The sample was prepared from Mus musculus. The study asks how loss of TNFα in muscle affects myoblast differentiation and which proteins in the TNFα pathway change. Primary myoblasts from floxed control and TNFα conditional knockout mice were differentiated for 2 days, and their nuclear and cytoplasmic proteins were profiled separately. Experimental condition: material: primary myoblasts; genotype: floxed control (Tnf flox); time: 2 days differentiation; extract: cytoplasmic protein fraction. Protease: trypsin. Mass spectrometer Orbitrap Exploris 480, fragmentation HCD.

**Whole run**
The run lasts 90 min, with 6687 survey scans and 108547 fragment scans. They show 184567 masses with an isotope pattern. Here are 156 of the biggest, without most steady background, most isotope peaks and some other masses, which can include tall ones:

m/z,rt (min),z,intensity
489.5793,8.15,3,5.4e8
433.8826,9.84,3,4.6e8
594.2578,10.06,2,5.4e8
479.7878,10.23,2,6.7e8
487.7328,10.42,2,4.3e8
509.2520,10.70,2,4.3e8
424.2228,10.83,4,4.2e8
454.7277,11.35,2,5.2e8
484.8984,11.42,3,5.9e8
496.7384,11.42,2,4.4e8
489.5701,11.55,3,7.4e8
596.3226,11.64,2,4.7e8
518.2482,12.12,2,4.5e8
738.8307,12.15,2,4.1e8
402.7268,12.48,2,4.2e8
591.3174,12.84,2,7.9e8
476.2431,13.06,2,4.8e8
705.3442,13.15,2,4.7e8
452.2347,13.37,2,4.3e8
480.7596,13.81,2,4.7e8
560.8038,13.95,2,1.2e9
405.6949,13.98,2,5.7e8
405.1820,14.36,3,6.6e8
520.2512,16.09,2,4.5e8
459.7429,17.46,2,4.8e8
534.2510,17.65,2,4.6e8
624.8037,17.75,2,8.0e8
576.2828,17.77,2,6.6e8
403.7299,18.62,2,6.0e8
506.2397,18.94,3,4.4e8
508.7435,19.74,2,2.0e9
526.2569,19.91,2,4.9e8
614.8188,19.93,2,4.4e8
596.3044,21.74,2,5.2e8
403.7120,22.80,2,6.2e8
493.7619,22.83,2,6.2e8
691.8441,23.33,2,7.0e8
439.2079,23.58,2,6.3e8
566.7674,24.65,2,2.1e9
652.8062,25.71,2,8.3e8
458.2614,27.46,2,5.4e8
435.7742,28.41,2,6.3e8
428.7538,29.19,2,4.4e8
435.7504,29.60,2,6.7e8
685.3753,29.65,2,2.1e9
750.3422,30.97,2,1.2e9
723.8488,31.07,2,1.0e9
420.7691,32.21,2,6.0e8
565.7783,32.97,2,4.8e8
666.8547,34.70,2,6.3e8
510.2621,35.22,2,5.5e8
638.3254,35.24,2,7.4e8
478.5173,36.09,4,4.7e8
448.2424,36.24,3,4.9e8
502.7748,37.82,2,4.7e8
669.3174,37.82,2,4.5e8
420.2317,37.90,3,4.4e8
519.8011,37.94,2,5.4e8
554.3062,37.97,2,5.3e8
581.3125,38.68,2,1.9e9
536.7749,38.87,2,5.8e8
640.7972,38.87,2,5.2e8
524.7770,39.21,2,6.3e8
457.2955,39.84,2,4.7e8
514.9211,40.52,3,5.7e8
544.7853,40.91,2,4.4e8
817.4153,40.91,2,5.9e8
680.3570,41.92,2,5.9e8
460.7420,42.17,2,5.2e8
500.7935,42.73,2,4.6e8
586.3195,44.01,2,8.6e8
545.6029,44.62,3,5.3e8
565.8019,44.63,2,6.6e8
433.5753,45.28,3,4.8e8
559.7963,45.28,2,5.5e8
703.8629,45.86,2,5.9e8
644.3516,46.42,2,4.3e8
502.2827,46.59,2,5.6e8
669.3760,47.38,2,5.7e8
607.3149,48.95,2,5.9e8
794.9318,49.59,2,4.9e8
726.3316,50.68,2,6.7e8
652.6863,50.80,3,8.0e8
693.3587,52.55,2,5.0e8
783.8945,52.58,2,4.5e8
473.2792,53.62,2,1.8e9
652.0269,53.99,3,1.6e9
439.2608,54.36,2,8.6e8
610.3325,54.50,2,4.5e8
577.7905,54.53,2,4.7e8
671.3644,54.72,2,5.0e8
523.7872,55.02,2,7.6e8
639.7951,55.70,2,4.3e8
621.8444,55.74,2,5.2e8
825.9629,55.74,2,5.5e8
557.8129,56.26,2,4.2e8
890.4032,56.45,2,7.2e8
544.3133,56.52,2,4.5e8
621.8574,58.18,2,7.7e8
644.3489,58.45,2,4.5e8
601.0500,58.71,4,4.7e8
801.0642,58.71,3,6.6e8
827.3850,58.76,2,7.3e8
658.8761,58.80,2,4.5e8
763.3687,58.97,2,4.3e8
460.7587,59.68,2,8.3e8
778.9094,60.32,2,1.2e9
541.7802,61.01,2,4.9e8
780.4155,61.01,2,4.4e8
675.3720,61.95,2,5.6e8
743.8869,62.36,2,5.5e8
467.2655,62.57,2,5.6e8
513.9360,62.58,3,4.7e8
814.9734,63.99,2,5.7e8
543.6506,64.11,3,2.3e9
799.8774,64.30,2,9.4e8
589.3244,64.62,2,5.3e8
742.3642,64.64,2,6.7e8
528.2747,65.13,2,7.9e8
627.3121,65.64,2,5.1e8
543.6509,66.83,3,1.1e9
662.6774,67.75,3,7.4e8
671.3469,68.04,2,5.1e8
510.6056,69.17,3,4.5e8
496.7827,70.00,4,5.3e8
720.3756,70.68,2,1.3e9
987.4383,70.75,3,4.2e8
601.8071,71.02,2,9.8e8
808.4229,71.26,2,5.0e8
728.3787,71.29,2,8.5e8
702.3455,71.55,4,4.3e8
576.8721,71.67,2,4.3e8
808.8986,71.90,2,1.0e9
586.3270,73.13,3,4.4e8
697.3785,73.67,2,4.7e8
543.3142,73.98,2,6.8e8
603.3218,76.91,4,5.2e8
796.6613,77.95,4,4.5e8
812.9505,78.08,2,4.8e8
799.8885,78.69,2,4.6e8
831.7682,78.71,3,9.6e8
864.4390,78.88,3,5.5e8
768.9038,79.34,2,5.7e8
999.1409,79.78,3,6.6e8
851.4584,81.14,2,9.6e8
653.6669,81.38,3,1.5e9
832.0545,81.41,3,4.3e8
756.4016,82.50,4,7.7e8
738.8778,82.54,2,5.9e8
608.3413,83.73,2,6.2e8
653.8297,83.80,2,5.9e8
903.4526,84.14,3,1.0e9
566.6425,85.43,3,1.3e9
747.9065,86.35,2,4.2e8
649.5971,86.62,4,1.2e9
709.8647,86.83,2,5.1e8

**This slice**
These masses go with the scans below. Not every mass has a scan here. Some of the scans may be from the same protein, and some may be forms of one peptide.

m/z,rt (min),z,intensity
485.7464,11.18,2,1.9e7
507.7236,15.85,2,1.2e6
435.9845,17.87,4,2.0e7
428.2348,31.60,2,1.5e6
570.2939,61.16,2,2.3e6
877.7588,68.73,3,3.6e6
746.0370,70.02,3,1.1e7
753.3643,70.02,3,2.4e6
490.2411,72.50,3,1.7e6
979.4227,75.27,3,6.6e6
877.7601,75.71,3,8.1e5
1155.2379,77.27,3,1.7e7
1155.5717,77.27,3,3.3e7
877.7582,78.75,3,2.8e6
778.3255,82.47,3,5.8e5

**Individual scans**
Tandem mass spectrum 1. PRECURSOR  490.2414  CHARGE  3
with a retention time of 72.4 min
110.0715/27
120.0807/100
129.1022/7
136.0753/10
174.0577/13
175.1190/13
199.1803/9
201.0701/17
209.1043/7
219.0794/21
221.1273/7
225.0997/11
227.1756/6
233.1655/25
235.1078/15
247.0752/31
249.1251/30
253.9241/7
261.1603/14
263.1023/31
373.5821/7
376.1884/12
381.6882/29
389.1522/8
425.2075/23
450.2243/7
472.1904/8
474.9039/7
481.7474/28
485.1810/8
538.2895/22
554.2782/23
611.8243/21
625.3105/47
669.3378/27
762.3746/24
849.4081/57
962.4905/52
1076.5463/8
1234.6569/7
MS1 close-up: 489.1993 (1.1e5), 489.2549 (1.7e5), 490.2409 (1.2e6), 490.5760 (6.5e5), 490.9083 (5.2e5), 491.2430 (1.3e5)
Fragment annotation: 175.12 = y1, 554.28 = y4, 625.31 = y5, 762.37 = y6, 381.69 = y6^2, 849.41 = y7, 425.21 = y7^2, 962.49 = y8, 481.75 = y8^2, 538.29 = y9^2, 611.82 = y10^2, 669.34 = y11^2, 247.08 = b2, 219.08 = a2, 199.18 = int IL-CO, 209.10 = int HA, 225.10 = int SH, 227.18 = int IL, 233.17 = int FI-CO, 235.11 = int DF-CO, 261.16 = int FI, 263.10 = int DF, 376.19 = int DFI, 110.07 = immonium H, 120.08 = immonium F, 136.08 = immonium Y
Assignment: MDFILSHALYCR
Estimated probability: 99%
Protein: UDP-glucose:glycoprotein glucosyltransferase 1 (Uggt1, Q6P5E4)

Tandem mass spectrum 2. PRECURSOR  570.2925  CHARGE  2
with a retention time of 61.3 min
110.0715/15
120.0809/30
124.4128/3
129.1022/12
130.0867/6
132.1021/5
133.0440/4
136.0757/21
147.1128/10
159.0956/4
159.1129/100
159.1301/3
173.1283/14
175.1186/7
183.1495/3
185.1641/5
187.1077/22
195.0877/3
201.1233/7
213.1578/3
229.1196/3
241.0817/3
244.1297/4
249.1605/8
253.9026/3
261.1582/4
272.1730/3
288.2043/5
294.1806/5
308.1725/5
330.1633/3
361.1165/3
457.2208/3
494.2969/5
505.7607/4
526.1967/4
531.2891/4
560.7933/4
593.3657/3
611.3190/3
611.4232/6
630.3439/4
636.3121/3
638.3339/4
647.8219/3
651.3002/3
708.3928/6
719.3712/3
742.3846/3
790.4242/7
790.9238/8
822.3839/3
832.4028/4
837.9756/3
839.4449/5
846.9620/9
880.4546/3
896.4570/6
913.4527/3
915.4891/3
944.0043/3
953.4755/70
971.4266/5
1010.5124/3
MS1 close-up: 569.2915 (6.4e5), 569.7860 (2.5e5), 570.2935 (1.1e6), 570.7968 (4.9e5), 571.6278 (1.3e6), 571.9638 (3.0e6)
Fragment annotation: 147.11 = y1, 294.18 = y2, 494.30 = y4, 593.37 = y5, 708.39 = y6, 896.46 = y8, 953.48 = y9, 187.11 = b2, 244.13 = b3, 129.10 = y1-H2O, 130.09 = y1-NH3, 159.11 = a2, 173.13 = int SL-CO, 201.12 = int SL, 261.16 = int LF, 361.12 = int GGMD, 120.08 = immonium F
Assignment: SVGGMDVSLFK
Estimated probability: 99%
Protein: UDP-glucose:glycoprotein glucosyltransferase 1 (Uggt1, Q6P5E4)

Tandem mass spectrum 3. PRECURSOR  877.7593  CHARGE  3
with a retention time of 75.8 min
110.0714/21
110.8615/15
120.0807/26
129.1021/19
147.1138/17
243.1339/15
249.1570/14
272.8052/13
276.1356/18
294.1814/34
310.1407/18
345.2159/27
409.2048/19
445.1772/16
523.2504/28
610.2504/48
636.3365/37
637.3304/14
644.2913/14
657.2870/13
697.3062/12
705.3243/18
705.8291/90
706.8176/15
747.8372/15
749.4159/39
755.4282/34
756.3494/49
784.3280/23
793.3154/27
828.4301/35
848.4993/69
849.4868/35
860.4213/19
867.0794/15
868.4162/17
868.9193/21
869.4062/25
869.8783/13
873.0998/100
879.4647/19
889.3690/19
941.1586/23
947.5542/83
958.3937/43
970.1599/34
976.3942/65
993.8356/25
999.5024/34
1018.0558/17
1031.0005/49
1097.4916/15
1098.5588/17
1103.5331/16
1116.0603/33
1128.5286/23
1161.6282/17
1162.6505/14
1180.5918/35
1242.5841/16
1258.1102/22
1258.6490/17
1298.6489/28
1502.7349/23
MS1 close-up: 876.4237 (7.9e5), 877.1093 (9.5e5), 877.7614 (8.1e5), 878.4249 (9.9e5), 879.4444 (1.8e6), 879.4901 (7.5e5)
Fragment annotation: 147.11 = y1, 294.18 = y2, 409.20 = y3, 523.25 = y4, 636.34 = y5, 749.42 = y6, 848.50 = y7, 947.55 = y8, 1161.63 = y10, 828.43 = y15^2, 889.37 = b8, 976.39 = b9, 793.32 = b15^2, 129.10 = y1-H2O, 1258.65 = y11-NH3, 999.50 = y19-H2O^2, 958.39 = b9-H2O, 784.33 = b15-H2O^2, 1103.53 = b21-NH3^2, 249.16 = a2, 310.14 = int PPD, 110.07 = immonium H, 120.08 = immonium F
Assignment: IYSHDGTDSPPDANDVVVILNN(deam)FK
Estimated probability: 95%
Protein: UDP-glucose:glycoprotein glucosyltransferase 1 (Uggt1, Q6P5E4)

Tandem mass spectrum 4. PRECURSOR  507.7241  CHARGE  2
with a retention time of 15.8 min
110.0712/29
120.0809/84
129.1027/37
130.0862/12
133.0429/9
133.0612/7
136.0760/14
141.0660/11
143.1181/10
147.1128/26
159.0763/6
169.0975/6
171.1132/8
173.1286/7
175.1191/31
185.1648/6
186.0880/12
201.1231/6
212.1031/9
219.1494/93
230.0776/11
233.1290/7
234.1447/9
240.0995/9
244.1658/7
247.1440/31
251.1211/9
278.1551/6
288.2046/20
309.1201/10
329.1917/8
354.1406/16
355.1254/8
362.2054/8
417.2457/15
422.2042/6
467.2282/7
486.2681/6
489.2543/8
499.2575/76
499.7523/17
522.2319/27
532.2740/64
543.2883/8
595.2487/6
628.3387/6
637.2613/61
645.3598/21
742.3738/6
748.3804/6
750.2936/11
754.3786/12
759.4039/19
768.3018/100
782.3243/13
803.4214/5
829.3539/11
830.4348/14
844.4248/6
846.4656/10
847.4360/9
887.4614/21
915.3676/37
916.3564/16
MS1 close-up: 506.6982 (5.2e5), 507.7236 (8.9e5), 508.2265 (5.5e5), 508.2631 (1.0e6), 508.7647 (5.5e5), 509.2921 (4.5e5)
Fragment annotation: 147.11 = y1, 234.14 = y2, 362.21 = y3, 522.23 = y4, 637.26 = y5, 768.30 = y6, 915.37 = y7, 247.14 = b2, 129.10 = y1-H2O, 130.09 = y1-NH3, 750.29 = y6-H2O, 219.15 = a2, 120.08 = immonium F, 133.04 = immonium C(cam)
Assignment: VFMN(deam)C(cam)QSK
Estimated probability: 99%
Protein: UDP-glucose:glycoprotein glucosyltransferase 1 (Uggt1, Q6P5E4)

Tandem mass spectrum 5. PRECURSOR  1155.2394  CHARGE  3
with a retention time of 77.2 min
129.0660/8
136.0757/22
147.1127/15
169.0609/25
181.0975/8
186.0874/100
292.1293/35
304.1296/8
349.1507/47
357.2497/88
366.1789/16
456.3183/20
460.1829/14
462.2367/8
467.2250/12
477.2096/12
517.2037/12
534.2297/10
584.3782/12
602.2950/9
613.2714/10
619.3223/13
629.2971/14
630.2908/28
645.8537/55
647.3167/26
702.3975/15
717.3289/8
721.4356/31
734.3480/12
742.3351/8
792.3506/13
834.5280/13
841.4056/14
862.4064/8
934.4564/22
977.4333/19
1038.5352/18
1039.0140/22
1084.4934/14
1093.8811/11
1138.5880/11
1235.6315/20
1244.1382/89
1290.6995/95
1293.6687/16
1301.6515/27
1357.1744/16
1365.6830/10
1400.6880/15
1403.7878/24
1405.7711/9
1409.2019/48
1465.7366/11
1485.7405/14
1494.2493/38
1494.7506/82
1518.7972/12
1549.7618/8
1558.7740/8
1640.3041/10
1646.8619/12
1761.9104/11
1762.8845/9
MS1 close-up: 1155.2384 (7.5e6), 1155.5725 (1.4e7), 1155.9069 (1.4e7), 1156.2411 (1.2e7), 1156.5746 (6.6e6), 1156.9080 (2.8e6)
Fragment annotation: 147.11 = y1, 357.25 = y3, 456.32 = y4, 584.38 = y5, 721.44 = y6, 834.53 = y7, 1290.70 = y11, 645.85 = y11^2, 1403.79 = y12, 702.40 = y12^2, 1518.80 = y13, 1646.86 = y14, 1761.91 = y15, 1038.54 = y18^2, 1138.59 = y20^2, 1244.14 = y22^2, 1301.65 = y23^2, 1365.68 = y24^2, 1409.20 = y25^2, 1465.74 = y26^2, 1494.25 = y27^2, 186.09 = b2, 349.15 = b3, 477.21 = b4, 534.23 = b5, 647.32 = b6, 734.35 = b7, 862.41 = b8, 977.43 = b9, 1235.63 = y22-NH3^2, 1357.17 = y24-NH3^2, 1400.69 = y25-NH3^2, 1485.74 = y27-NH3^2, 1549.76 = y28-NH3^2, 169.06 = b2-NH3, 460.18 = b4-NH3, 517.20 = b5-NH3, 630.29 = b6-NH3, 717.33 = b7-NH3, 619.32 = a6, 292.13 = int QY, 462.24 = int YQGL, 136.08 = immonium Y, 1494.75 = y27^2 iso1
Assignment: GQYQGLSQDPNSLSNLDQDLPNNMIHQVPIK
Estimated probability: 99%
Protein: UDP-glucose:glycoprotein glucosyltransferase 1 (Uggt1, Q6P5E4)

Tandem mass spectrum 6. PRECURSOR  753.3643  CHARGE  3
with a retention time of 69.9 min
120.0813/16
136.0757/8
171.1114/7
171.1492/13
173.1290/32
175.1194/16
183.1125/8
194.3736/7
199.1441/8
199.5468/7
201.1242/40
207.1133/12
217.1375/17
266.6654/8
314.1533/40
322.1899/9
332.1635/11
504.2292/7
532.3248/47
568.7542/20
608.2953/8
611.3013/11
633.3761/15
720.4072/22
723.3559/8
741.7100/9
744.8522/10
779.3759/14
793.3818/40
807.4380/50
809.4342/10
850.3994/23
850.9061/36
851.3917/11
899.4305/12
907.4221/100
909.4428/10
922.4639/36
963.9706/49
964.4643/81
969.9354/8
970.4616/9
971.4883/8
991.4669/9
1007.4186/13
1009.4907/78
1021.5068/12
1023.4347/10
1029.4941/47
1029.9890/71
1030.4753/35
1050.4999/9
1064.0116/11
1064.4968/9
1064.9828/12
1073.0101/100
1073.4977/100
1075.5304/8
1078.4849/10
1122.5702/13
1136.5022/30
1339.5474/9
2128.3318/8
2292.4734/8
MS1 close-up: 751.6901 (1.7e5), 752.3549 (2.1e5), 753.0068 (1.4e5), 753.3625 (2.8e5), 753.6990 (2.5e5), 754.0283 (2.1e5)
Fragment annotation: 175.12 = y1, 322.19 = y2, 532.32 = y4, 266.67 = y4^2, 633.38 = y5, 720.41 = y6, 807.44 = y7, 922.46 = y8, 1009.49 = y9, 1122.57 = y10, 744.85 = y13^2, 793.38 = y14^2, 850.40 = y15^2, 907.42 = y16^2, 963.97 = y17^2, 1029.49 = y18^2, 1073.01 = y19^2, 201.12 = b2, 332.16 = b3, 1136.50 = b10, 1064.01 = y19-H2O^2, 1064.50 = y19-NH3^2, 183.11 = b2-H2O, 314.15 = b3-H2O, 173.13 = a2, 120.08 = immonium F, 850.91 = y15^2 iso1, 964.46 = y17^2 iso1, 1029.99 = y18^2 iso1
Assignment: ISMINNPSQEISDSSTPIFR + a sodium ion in place of a proton (+21.982 Da) (site open)
Estimated probability: 90%
Protein: UDP-glucose:glycoprotein glucosyltransferase 1 (Uggt1, Q6P5E4)

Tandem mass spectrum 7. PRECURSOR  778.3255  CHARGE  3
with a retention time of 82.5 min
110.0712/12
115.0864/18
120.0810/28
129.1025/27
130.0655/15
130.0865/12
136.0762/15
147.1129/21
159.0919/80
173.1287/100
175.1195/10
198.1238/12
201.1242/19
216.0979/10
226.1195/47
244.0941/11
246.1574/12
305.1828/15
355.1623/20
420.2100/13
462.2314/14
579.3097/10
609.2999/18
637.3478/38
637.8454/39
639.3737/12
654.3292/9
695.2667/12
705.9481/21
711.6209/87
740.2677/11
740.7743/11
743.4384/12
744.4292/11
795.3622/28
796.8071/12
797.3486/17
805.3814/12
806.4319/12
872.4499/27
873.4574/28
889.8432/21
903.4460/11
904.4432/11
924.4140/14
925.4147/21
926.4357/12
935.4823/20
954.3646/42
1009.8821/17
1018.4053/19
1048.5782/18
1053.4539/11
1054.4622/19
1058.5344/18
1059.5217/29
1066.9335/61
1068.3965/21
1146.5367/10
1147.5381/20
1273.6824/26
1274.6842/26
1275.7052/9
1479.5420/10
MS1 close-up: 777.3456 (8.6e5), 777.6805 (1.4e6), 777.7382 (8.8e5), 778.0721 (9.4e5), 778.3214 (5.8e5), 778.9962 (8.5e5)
Fragment annotation: 147.11 = y1, 305.18 = y3, 420.21 = y4, 695.27 = y6, 1479.54 = y11, 740.27 = y11^2, 796.81 = y12^2, 889.84 = y13^2, 954.36 = y14^2, 1018.41 = y15^2, 1066.93 = y16^2, 711.62 = y16^3, 201.12 = b2, 129.10 = y1-H2O, 130.09 = y1-NH3, 1009.88 = y15-NH3^2, 173.13 = a2, 355.16 = int PQE, 654.33 = int PQEWL, 159.09 = immonium W, 740.77 = y11^2 iso1
Assignment: SLPQEWLWC(cam)ETWC(cam)DDASK + a sodium ion in place of a proton (+21.982 Da) (site open)
Estimated probability: 90%
Protein: UDP-glucose:glycoprotein glucosyltransferase 1 (Uggt1, Q6P5E4)

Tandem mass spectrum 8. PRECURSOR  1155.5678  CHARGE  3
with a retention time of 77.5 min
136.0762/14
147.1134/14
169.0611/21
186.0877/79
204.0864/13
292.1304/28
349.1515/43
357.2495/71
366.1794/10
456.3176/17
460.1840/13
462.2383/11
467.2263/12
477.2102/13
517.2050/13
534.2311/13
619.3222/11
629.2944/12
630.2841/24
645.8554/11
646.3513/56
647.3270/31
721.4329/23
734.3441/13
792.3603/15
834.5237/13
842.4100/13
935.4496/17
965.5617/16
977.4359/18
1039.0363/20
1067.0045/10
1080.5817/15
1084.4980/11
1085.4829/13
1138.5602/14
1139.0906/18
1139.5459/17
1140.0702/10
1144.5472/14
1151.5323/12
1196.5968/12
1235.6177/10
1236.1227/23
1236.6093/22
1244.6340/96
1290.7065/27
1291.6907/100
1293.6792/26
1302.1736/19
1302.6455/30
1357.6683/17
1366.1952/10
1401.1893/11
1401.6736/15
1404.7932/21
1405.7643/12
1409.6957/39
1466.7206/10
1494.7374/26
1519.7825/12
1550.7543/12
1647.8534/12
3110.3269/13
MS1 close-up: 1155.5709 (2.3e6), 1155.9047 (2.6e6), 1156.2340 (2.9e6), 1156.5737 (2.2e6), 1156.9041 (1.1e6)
Relative to scan 5, the neutral mass is about 0.99 Da heavier. The peaks in common include that scan's b6, b7, b9, y1, y3, y4, y6 and y7. Shifted by that mass, divided by the ion's charge: scan 5's y11 to 1291.69, y11^2 to 646.35, y12 to 1404.79, y13 to 1519.78, y14 to 1647.85.
Fragment annotation: 147.11 = y1, 357.25 = y3, 456.32 = y4, 721.43 = y6, 834.52 = y7, 965.56 = y8, 1080.58 = y9, 1291.69 = y11, 646.35 = y11^2, 1404.79 = y12, 1519.78 = y13, 1647.85 = y14, 1039.04 = y18^2, 1139.09 = y20^2, 1244.63 = y22^2, 1366.20 = y24^2, 1409.70 = y25^2, 1494.74 = y27^2, 186.09 = b2, 349.15 = b3, 477.21 = b4, 534.23 = b5, 647.33 = b6, 734.34 = b7, 977.44 = b9, 1235.62 = y22-H2O^2, 1236.12 = y22-NH3^2, 1357.67 = y24-NH3^2, 1401.19 = y25-NH3^2, 169.06 = b2-NH3, 460.18 = b4-NH3, 517.21 = b5-NH3, 629.29 = b6-H2O, 630.28 = b6-NH3, 619.32 = a6, 292.13 = int QY, 462.24 = int YQGL, 136.08 = immonium Y
Assignment: GQYQGLSQDPNSLSNLDQDLPNN(deam)MIHQVPIK
Estimated probability: 90%
Close rivals: GQYQGLSQDPNSLSNLDQDLPN(deam)NMIHQVPIK 10%
Protein: UDP-glucose:glycoprotein glucosyltransferase 1 (Uggt1, Q6P5E4)

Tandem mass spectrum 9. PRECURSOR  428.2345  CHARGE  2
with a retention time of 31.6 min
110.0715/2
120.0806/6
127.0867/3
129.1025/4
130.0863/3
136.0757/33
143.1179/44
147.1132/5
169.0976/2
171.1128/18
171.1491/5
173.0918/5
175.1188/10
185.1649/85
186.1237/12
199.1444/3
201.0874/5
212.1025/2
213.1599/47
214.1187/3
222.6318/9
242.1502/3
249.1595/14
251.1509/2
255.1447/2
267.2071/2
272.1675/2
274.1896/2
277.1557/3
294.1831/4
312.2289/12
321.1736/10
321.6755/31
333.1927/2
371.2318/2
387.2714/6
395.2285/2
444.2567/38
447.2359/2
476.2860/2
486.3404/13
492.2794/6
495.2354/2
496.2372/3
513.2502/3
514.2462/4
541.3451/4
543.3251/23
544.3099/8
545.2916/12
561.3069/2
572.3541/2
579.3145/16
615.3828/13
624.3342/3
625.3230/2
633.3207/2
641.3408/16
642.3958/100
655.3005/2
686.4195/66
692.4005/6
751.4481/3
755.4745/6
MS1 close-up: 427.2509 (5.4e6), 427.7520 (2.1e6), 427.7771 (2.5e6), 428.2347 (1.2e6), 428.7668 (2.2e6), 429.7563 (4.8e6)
Fragment annotation: 147.11 = y1, 294.18 = y2, 395.23 = y3, 492.28 = y4, 579.31 = y5, 692.40 = y6, 277.16 = b2, 129.10 = y1-H2O, 130.09 = y1-NH3, 561.31 = y5-H2O, 249.16 = a2, 120.08 = immonium F, 136.08 = immonium Y
Assignment: YLSPTFK
Estimated probability: 90%
Protein: UDP-glucose:glycoprotein glucosyltransferase 1 (Uggt1, Q6P5E4)

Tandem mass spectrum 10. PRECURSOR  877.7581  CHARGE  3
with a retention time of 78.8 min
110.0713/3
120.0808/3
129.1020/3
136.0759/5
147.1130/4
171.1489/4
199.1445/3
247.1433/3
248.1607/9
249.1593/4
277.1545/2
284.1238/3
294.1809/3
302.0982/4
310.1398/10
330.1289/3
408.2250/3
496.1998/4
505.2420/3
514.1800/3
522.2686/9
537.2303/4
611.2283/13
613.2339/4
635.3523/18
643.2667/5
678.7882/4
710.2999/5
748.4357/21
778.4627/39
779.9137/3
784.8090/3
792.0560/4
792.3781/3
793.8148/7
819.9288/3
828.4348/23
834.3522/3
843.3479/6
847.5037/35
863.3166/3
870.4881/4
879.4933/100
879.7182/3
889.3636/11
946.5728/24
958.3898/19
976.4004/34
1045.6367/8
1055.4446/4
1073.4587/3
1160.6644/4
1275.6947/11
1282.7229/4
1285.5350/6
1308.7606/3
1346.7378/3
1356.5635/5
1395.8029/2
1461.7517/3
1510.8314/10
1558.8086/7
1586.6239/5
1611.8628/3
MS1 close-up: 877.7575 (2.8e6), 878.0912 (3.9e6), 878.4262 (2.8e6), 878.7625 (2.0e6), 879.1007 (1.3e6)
The same precursor as scan 3, but 3 min later. A modification may sit on another residue here, which would move the fragments between the two sites. Shared peaks include that scan's b8, b9, y1, y2 and y15^2.
Fragment annotation: 147.11 = y1, 294.18 = y2, 408.23 = y3, 522.27 = y4, 635.35 = y5, 748.44 = y6, 847.50 = y7, 946.57 = y8, 1045.64 = y9, 1160.66 = y10, 1275.69 = y11, 1346.74 = y12, 1461.75 = y13, 1558.81 = y14, 779.91 = y14^2, 828.43 = y15^2, 277.15 = b2, 889.36 = b8, 976.40 = b9, 1073.46 = b10, 537.23 = b10^2, 1285.54 = b12, 643.27 = b12^2, 1356.56 = b13, 678.79 = b13^2, 1586.62 = b15, 793.81 = b15^2, 843.35 = b16^2, 129.10 = y1-H2O, 505.24 = y4-NH3, 819.93 = y15-NH3^2, 958.39 = b9-H2O, 1055.44 = b10-H2O, 784.81 = b15-H2O^2, 834.35 = b16-H2O^2, 249.16 = a2, 171.15 = int VV-CO, 199.14 = int VV, 284.12 = int PDA, 302.10 = int DAN(deam), 310.14 = int PPD, 330.13 = int N(deam)DV, 496.20 = int PPDAN(deam), 514.18 = int PDAN(deam)D, 611.23 = int PPDAN(deam)D, 110.07 = immonium H, 120.08 = immonium F, 136.08 = immonium Y
Assignment: IYSHDGTDSPPDAN(deam)DVVVILNNFK
Estimated probability: 99%
Protein: UDP-glucose:glycoprotein glucosyltransferase 1 (Uggt1, Q6P5E4)

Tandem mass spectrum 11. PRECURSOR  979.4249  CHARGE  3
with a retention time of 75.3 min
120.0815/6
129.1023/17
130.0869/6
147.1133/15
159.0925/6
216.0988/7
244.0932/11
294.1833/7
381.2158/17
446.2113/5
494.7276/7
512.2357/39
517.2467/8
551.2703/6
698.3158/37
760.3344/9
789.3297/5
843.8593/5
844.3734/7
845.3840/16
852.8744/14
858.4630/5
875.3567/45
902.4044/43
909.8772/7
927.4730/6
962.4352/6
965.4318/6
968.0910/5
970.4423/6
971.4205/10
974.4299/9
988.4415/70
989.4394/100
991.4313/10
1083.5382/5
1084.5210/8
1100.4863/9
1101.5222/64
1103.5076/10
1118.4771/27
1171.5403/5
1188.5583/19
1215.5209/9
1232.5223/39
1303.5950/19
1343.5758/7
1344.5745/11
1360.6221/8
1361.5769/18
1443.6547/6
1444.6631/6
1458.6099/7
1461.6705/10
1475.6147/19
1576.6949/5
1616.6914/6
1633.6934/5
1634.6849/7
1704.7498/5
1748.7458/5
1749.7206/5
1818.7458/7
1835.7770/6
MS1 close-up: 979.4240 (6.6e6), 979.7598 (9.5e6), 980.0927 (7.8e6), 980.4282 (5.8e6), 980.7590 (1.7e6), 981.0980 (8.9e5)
Fragment annotation: 147.11 = y1, 294.18 = y2, 381.22 = y3, 698.32 = y5, 845.38 = y6, 902.40 = y7, 989.44 = y8, 1118.48 = y9, 1232.52 = y10, 1361.58 = y11, 1475.61 = y12, 1633.69 = y14, 1748.75 = y15, 1835.78 = y16, 446.21 = b4, 517.25 = b5, 760.33 = b7, 875.36 = b8, 988.44 = b9, 494.73 = b9^2, 1101.52 = b10, 551.27 = b10^2, 1188.56 = b11, 1303.60 = b12, 1360.62 = b13, 1461.67 = b14, 1704.75 = b16, 852.87 = b16^2, 909.88 = b17^2, 974.43 = b18^2, 129.10 = y1-H2O, 130.09 = y1-NH3, 1100.49 = y9-H2O, 1215.52 = y10-NH3, 1458.61 = y12-NH3, 1818.75 = y16-NH3, 970.44 = b9-H2O, 971.42 = b9-NH3, 1083.54 = b10-H2O, 1084.52 = b10-NH3, 1171.54 = b11-NH3, 1343.58 = b13-NH3, 1443.65 = b14-H2O, 843.86 = b16-H2O^2, 844.37 = b16-NH3^2, 965.43 = b18-H2O^2, 216.10 = int TN, 244.09 = int NE, 120.08 = immonium F, 159.09 = immonium W, 1344.57 = b13-NH3 iso1, 1444.66 = b14-H2O iso1, 1634.68 = y14 iso1
Assignment: KADMANEDLLSDGTNENESGFW(ox)DSFK
Estimated probability: 25%
Protein: UDP-glucose:glycoprotein glucosyltransferase 1 (Uggt1, Q6P5E4), if the peptide is right

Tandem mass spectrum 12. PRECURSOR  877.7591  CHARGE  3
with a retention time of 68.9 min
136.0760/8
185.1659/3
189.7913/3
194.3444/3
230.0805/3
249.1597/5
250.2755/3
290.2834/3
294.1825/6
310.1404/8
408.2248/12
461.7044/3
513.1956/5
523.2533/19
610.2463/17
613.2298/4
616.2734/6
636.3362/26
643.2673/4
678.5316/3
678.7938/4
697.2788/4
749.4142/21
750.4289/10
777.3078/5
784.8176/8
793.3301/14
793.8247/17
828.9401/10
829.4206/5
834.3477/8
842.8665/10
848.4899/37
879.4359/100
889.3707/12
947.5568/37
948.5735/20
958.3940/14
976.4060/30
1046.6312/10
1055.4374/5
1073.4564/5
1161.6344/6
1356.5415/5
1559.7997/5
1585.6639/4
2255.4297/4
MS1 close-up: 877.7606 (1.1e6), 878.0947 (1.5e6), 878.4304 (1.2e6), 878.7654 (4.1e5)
Same precursor as scan 3, but 7 min earlier. A modification may sit on another residue here, which would move the fragments between the two sites. Recurring here: that scan's b9, b15^2, y2, y4, y5, y6, y7 and y8.
Fragment annotation: 294.18 = y2, 408.22 = y3, 523.25 = y4, 636.34 = y5, 749.41 = y6, 848.49 = y7, 947.56 = y8, 1046.63 = y9, 616.27 = b5, 889.37 = b8, 976.41 = b9, 1073.46 = b10, 643.27 = b12^2, 678.79 = b13^2, 1585.66 = b15, 793.33 = b15^2, 842.87 = b16^2, 958.39 = b9-H2O, 1055.44 = b10-H2O, 784.82 = b15-NH3^2, 834.35 = b16-NH3^2, 249.16 = a2, 310.14 = int PPD, 513.20 = int PDAND, 610.25 = int PPDAND, 136.08 = immonium Y, 793.82 = b15^2 iso1
Assignment: IYSHDGTDSPPDANDVVVILN(deam)NFK
Estimated probability: 95%
Protein: UDP-glucose:glycoprotein glucosyltransferase 1 (Uggt1, Q6P5E4)

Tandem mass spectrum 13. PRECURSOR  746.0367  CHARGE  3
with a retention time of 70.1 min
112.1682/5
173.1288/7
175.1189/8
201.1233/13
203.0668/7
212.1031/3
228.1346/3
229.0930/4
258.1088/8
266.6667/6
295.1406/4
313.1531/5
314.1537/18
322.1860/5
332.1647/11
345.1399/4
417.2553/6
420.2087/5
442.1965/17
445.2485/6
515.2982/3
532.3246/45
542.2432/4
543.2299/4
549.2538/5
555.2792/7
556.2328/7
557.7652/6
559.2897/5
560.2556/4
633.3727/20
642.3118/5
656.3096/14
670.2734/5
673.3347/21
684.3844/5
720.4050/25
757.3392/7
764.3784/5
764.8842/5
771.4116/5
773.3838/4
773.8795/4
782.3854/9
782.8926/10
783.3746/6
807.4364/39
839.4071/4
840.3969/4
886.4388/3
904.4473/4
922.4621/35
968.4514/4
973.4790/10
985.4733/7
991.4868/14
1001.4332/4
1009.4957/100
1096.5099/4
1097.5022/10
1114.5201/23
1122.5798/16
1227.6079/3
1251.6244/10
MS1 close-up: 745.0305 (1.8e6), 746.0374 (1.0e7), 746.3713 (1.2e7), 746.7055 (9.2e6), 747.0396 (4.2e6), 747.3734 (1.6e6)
Compared with scan 6, the neutral mass is about 21.98 Da lighter. Shared peaks include that scan's y4, y4^2, y5, y6, y7, y8, y9 and y10. Moved by the same mass, divided by the ion's charge: scan 6's b10 to 1114.52, y14^2 to 782.39, y15^2 to 839.41.
Fragment annotation: 175.12 = y1, 322.19 = y2, 532.32 = y4, 266.67 = y4^2, 633.37 = y5, 720.41 = y6, 807.44 = y7, 922.46 = y8, 1009.50 = y9, 1122.58 = y10, 1251.62 = y11, 782.39 = y14^2, 839.41 = y15^2, 201.12 = b2, 332.16 = b3, 445.25 = b4, 559.29 = b5, 673.33 = b6, 985.47 = b9, 1114.52 = b10, 1227.61 = b11, 515.30 = y4-NH3, 904.45 = y8-H2O, 991.49 = y9-H2O, 773.38 = y14-H2O^2, 773.88 = y14-NH3^2, 314.15 = b3-H2O, 656.31 = b6-NH3, 840.40 = b8-NH3, 968.45 = b9-NH3, 1096.51 = b10-H2O, 1097.50 = b10-NH3, 173.13 = a2, 417.26 = a4, 203.07 = int SD, 212.10 = int NP, 228.13 = int IN, 229.09 = int NN, 258.11 = int QE, 295.14 = int PSQ-H2O, 313.15 = int PSQ, 345.14 = int SQE, 442.20 = int PSQE, 555.28 = int PSQEI, 642.31 = int PSQEIS, 782.89 = y14^2 iso1
Assignment: ISMINNPSQEISDSSTPIFR
Estimated probability: 99%
Protein: UDP-glucose:glycoprotein glucosyltransferase 1 (Uggt1, Q6P5E4)

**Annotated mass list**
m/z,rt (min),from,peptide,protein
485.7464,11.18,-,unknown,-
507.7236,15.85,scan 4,VFMN(deam)C(cam)QSK,Uggt1
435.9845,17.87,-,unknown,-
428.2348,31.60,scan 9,YLSPTFK,Uggt1
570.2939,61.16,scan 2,SVGGMDVSLFK,Uggt1
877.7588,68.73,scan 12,IYSHDGTDSPPDANDVVVILN(deam)NFK,Uggt1
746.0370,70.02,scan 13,ISMINNPSQEISDSSTPIFR,Uggt1
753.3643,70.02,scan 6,"ISMINNPSQEISDSSTPIFR, carrying a sodium ion in place of a proton (+21.982 Da) at an undetermined site",Uggt1
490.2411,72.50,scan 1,MDFILSHALYCR,Uggt1
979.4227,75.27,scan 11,KADMANEDLLSDGTNENESGFW(ox)DSFK (only a guess),"Uggt1, if the peptide is right"
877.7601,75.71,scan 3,IYSHDGTDSPPDANDVVVILNN(deam)FK,Uggt1
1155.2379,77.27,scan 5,GQYQGLSQDPNSLSNLDQDLPNNMIHQVPIK,Uggt1
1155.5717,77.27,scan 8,GQYQGLSQDPNSLSNLDQDLPNN(deam)MIHQVPIK (site uncertain),Uggt1
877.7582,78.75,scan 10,IYSHDGTDSPPDAN(deam)DVVVILNNFK,Uggt1
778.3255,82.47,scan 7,"SLPQEWLWC(cam)ETWC(cam)DDASK, carrying a sodium ion in place of a proton (+21.982 Da) at an undetermined site",Uggt1

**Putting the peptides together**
- Scans 1, 2, 3, 4, 5, 6, 7, 8, 9, 10, 12 and 13: 8 peptides of UDP-glucose:glycoprotein glucosyltransferase 1 (Uggt1, Q6P5E4). These scans cover residues 793-812, 852-862, 870-881, 1020-1027, 1178-1201, 1294-1300 and 1436-1484 of its 1551 residues. Scan 11 may belong here too.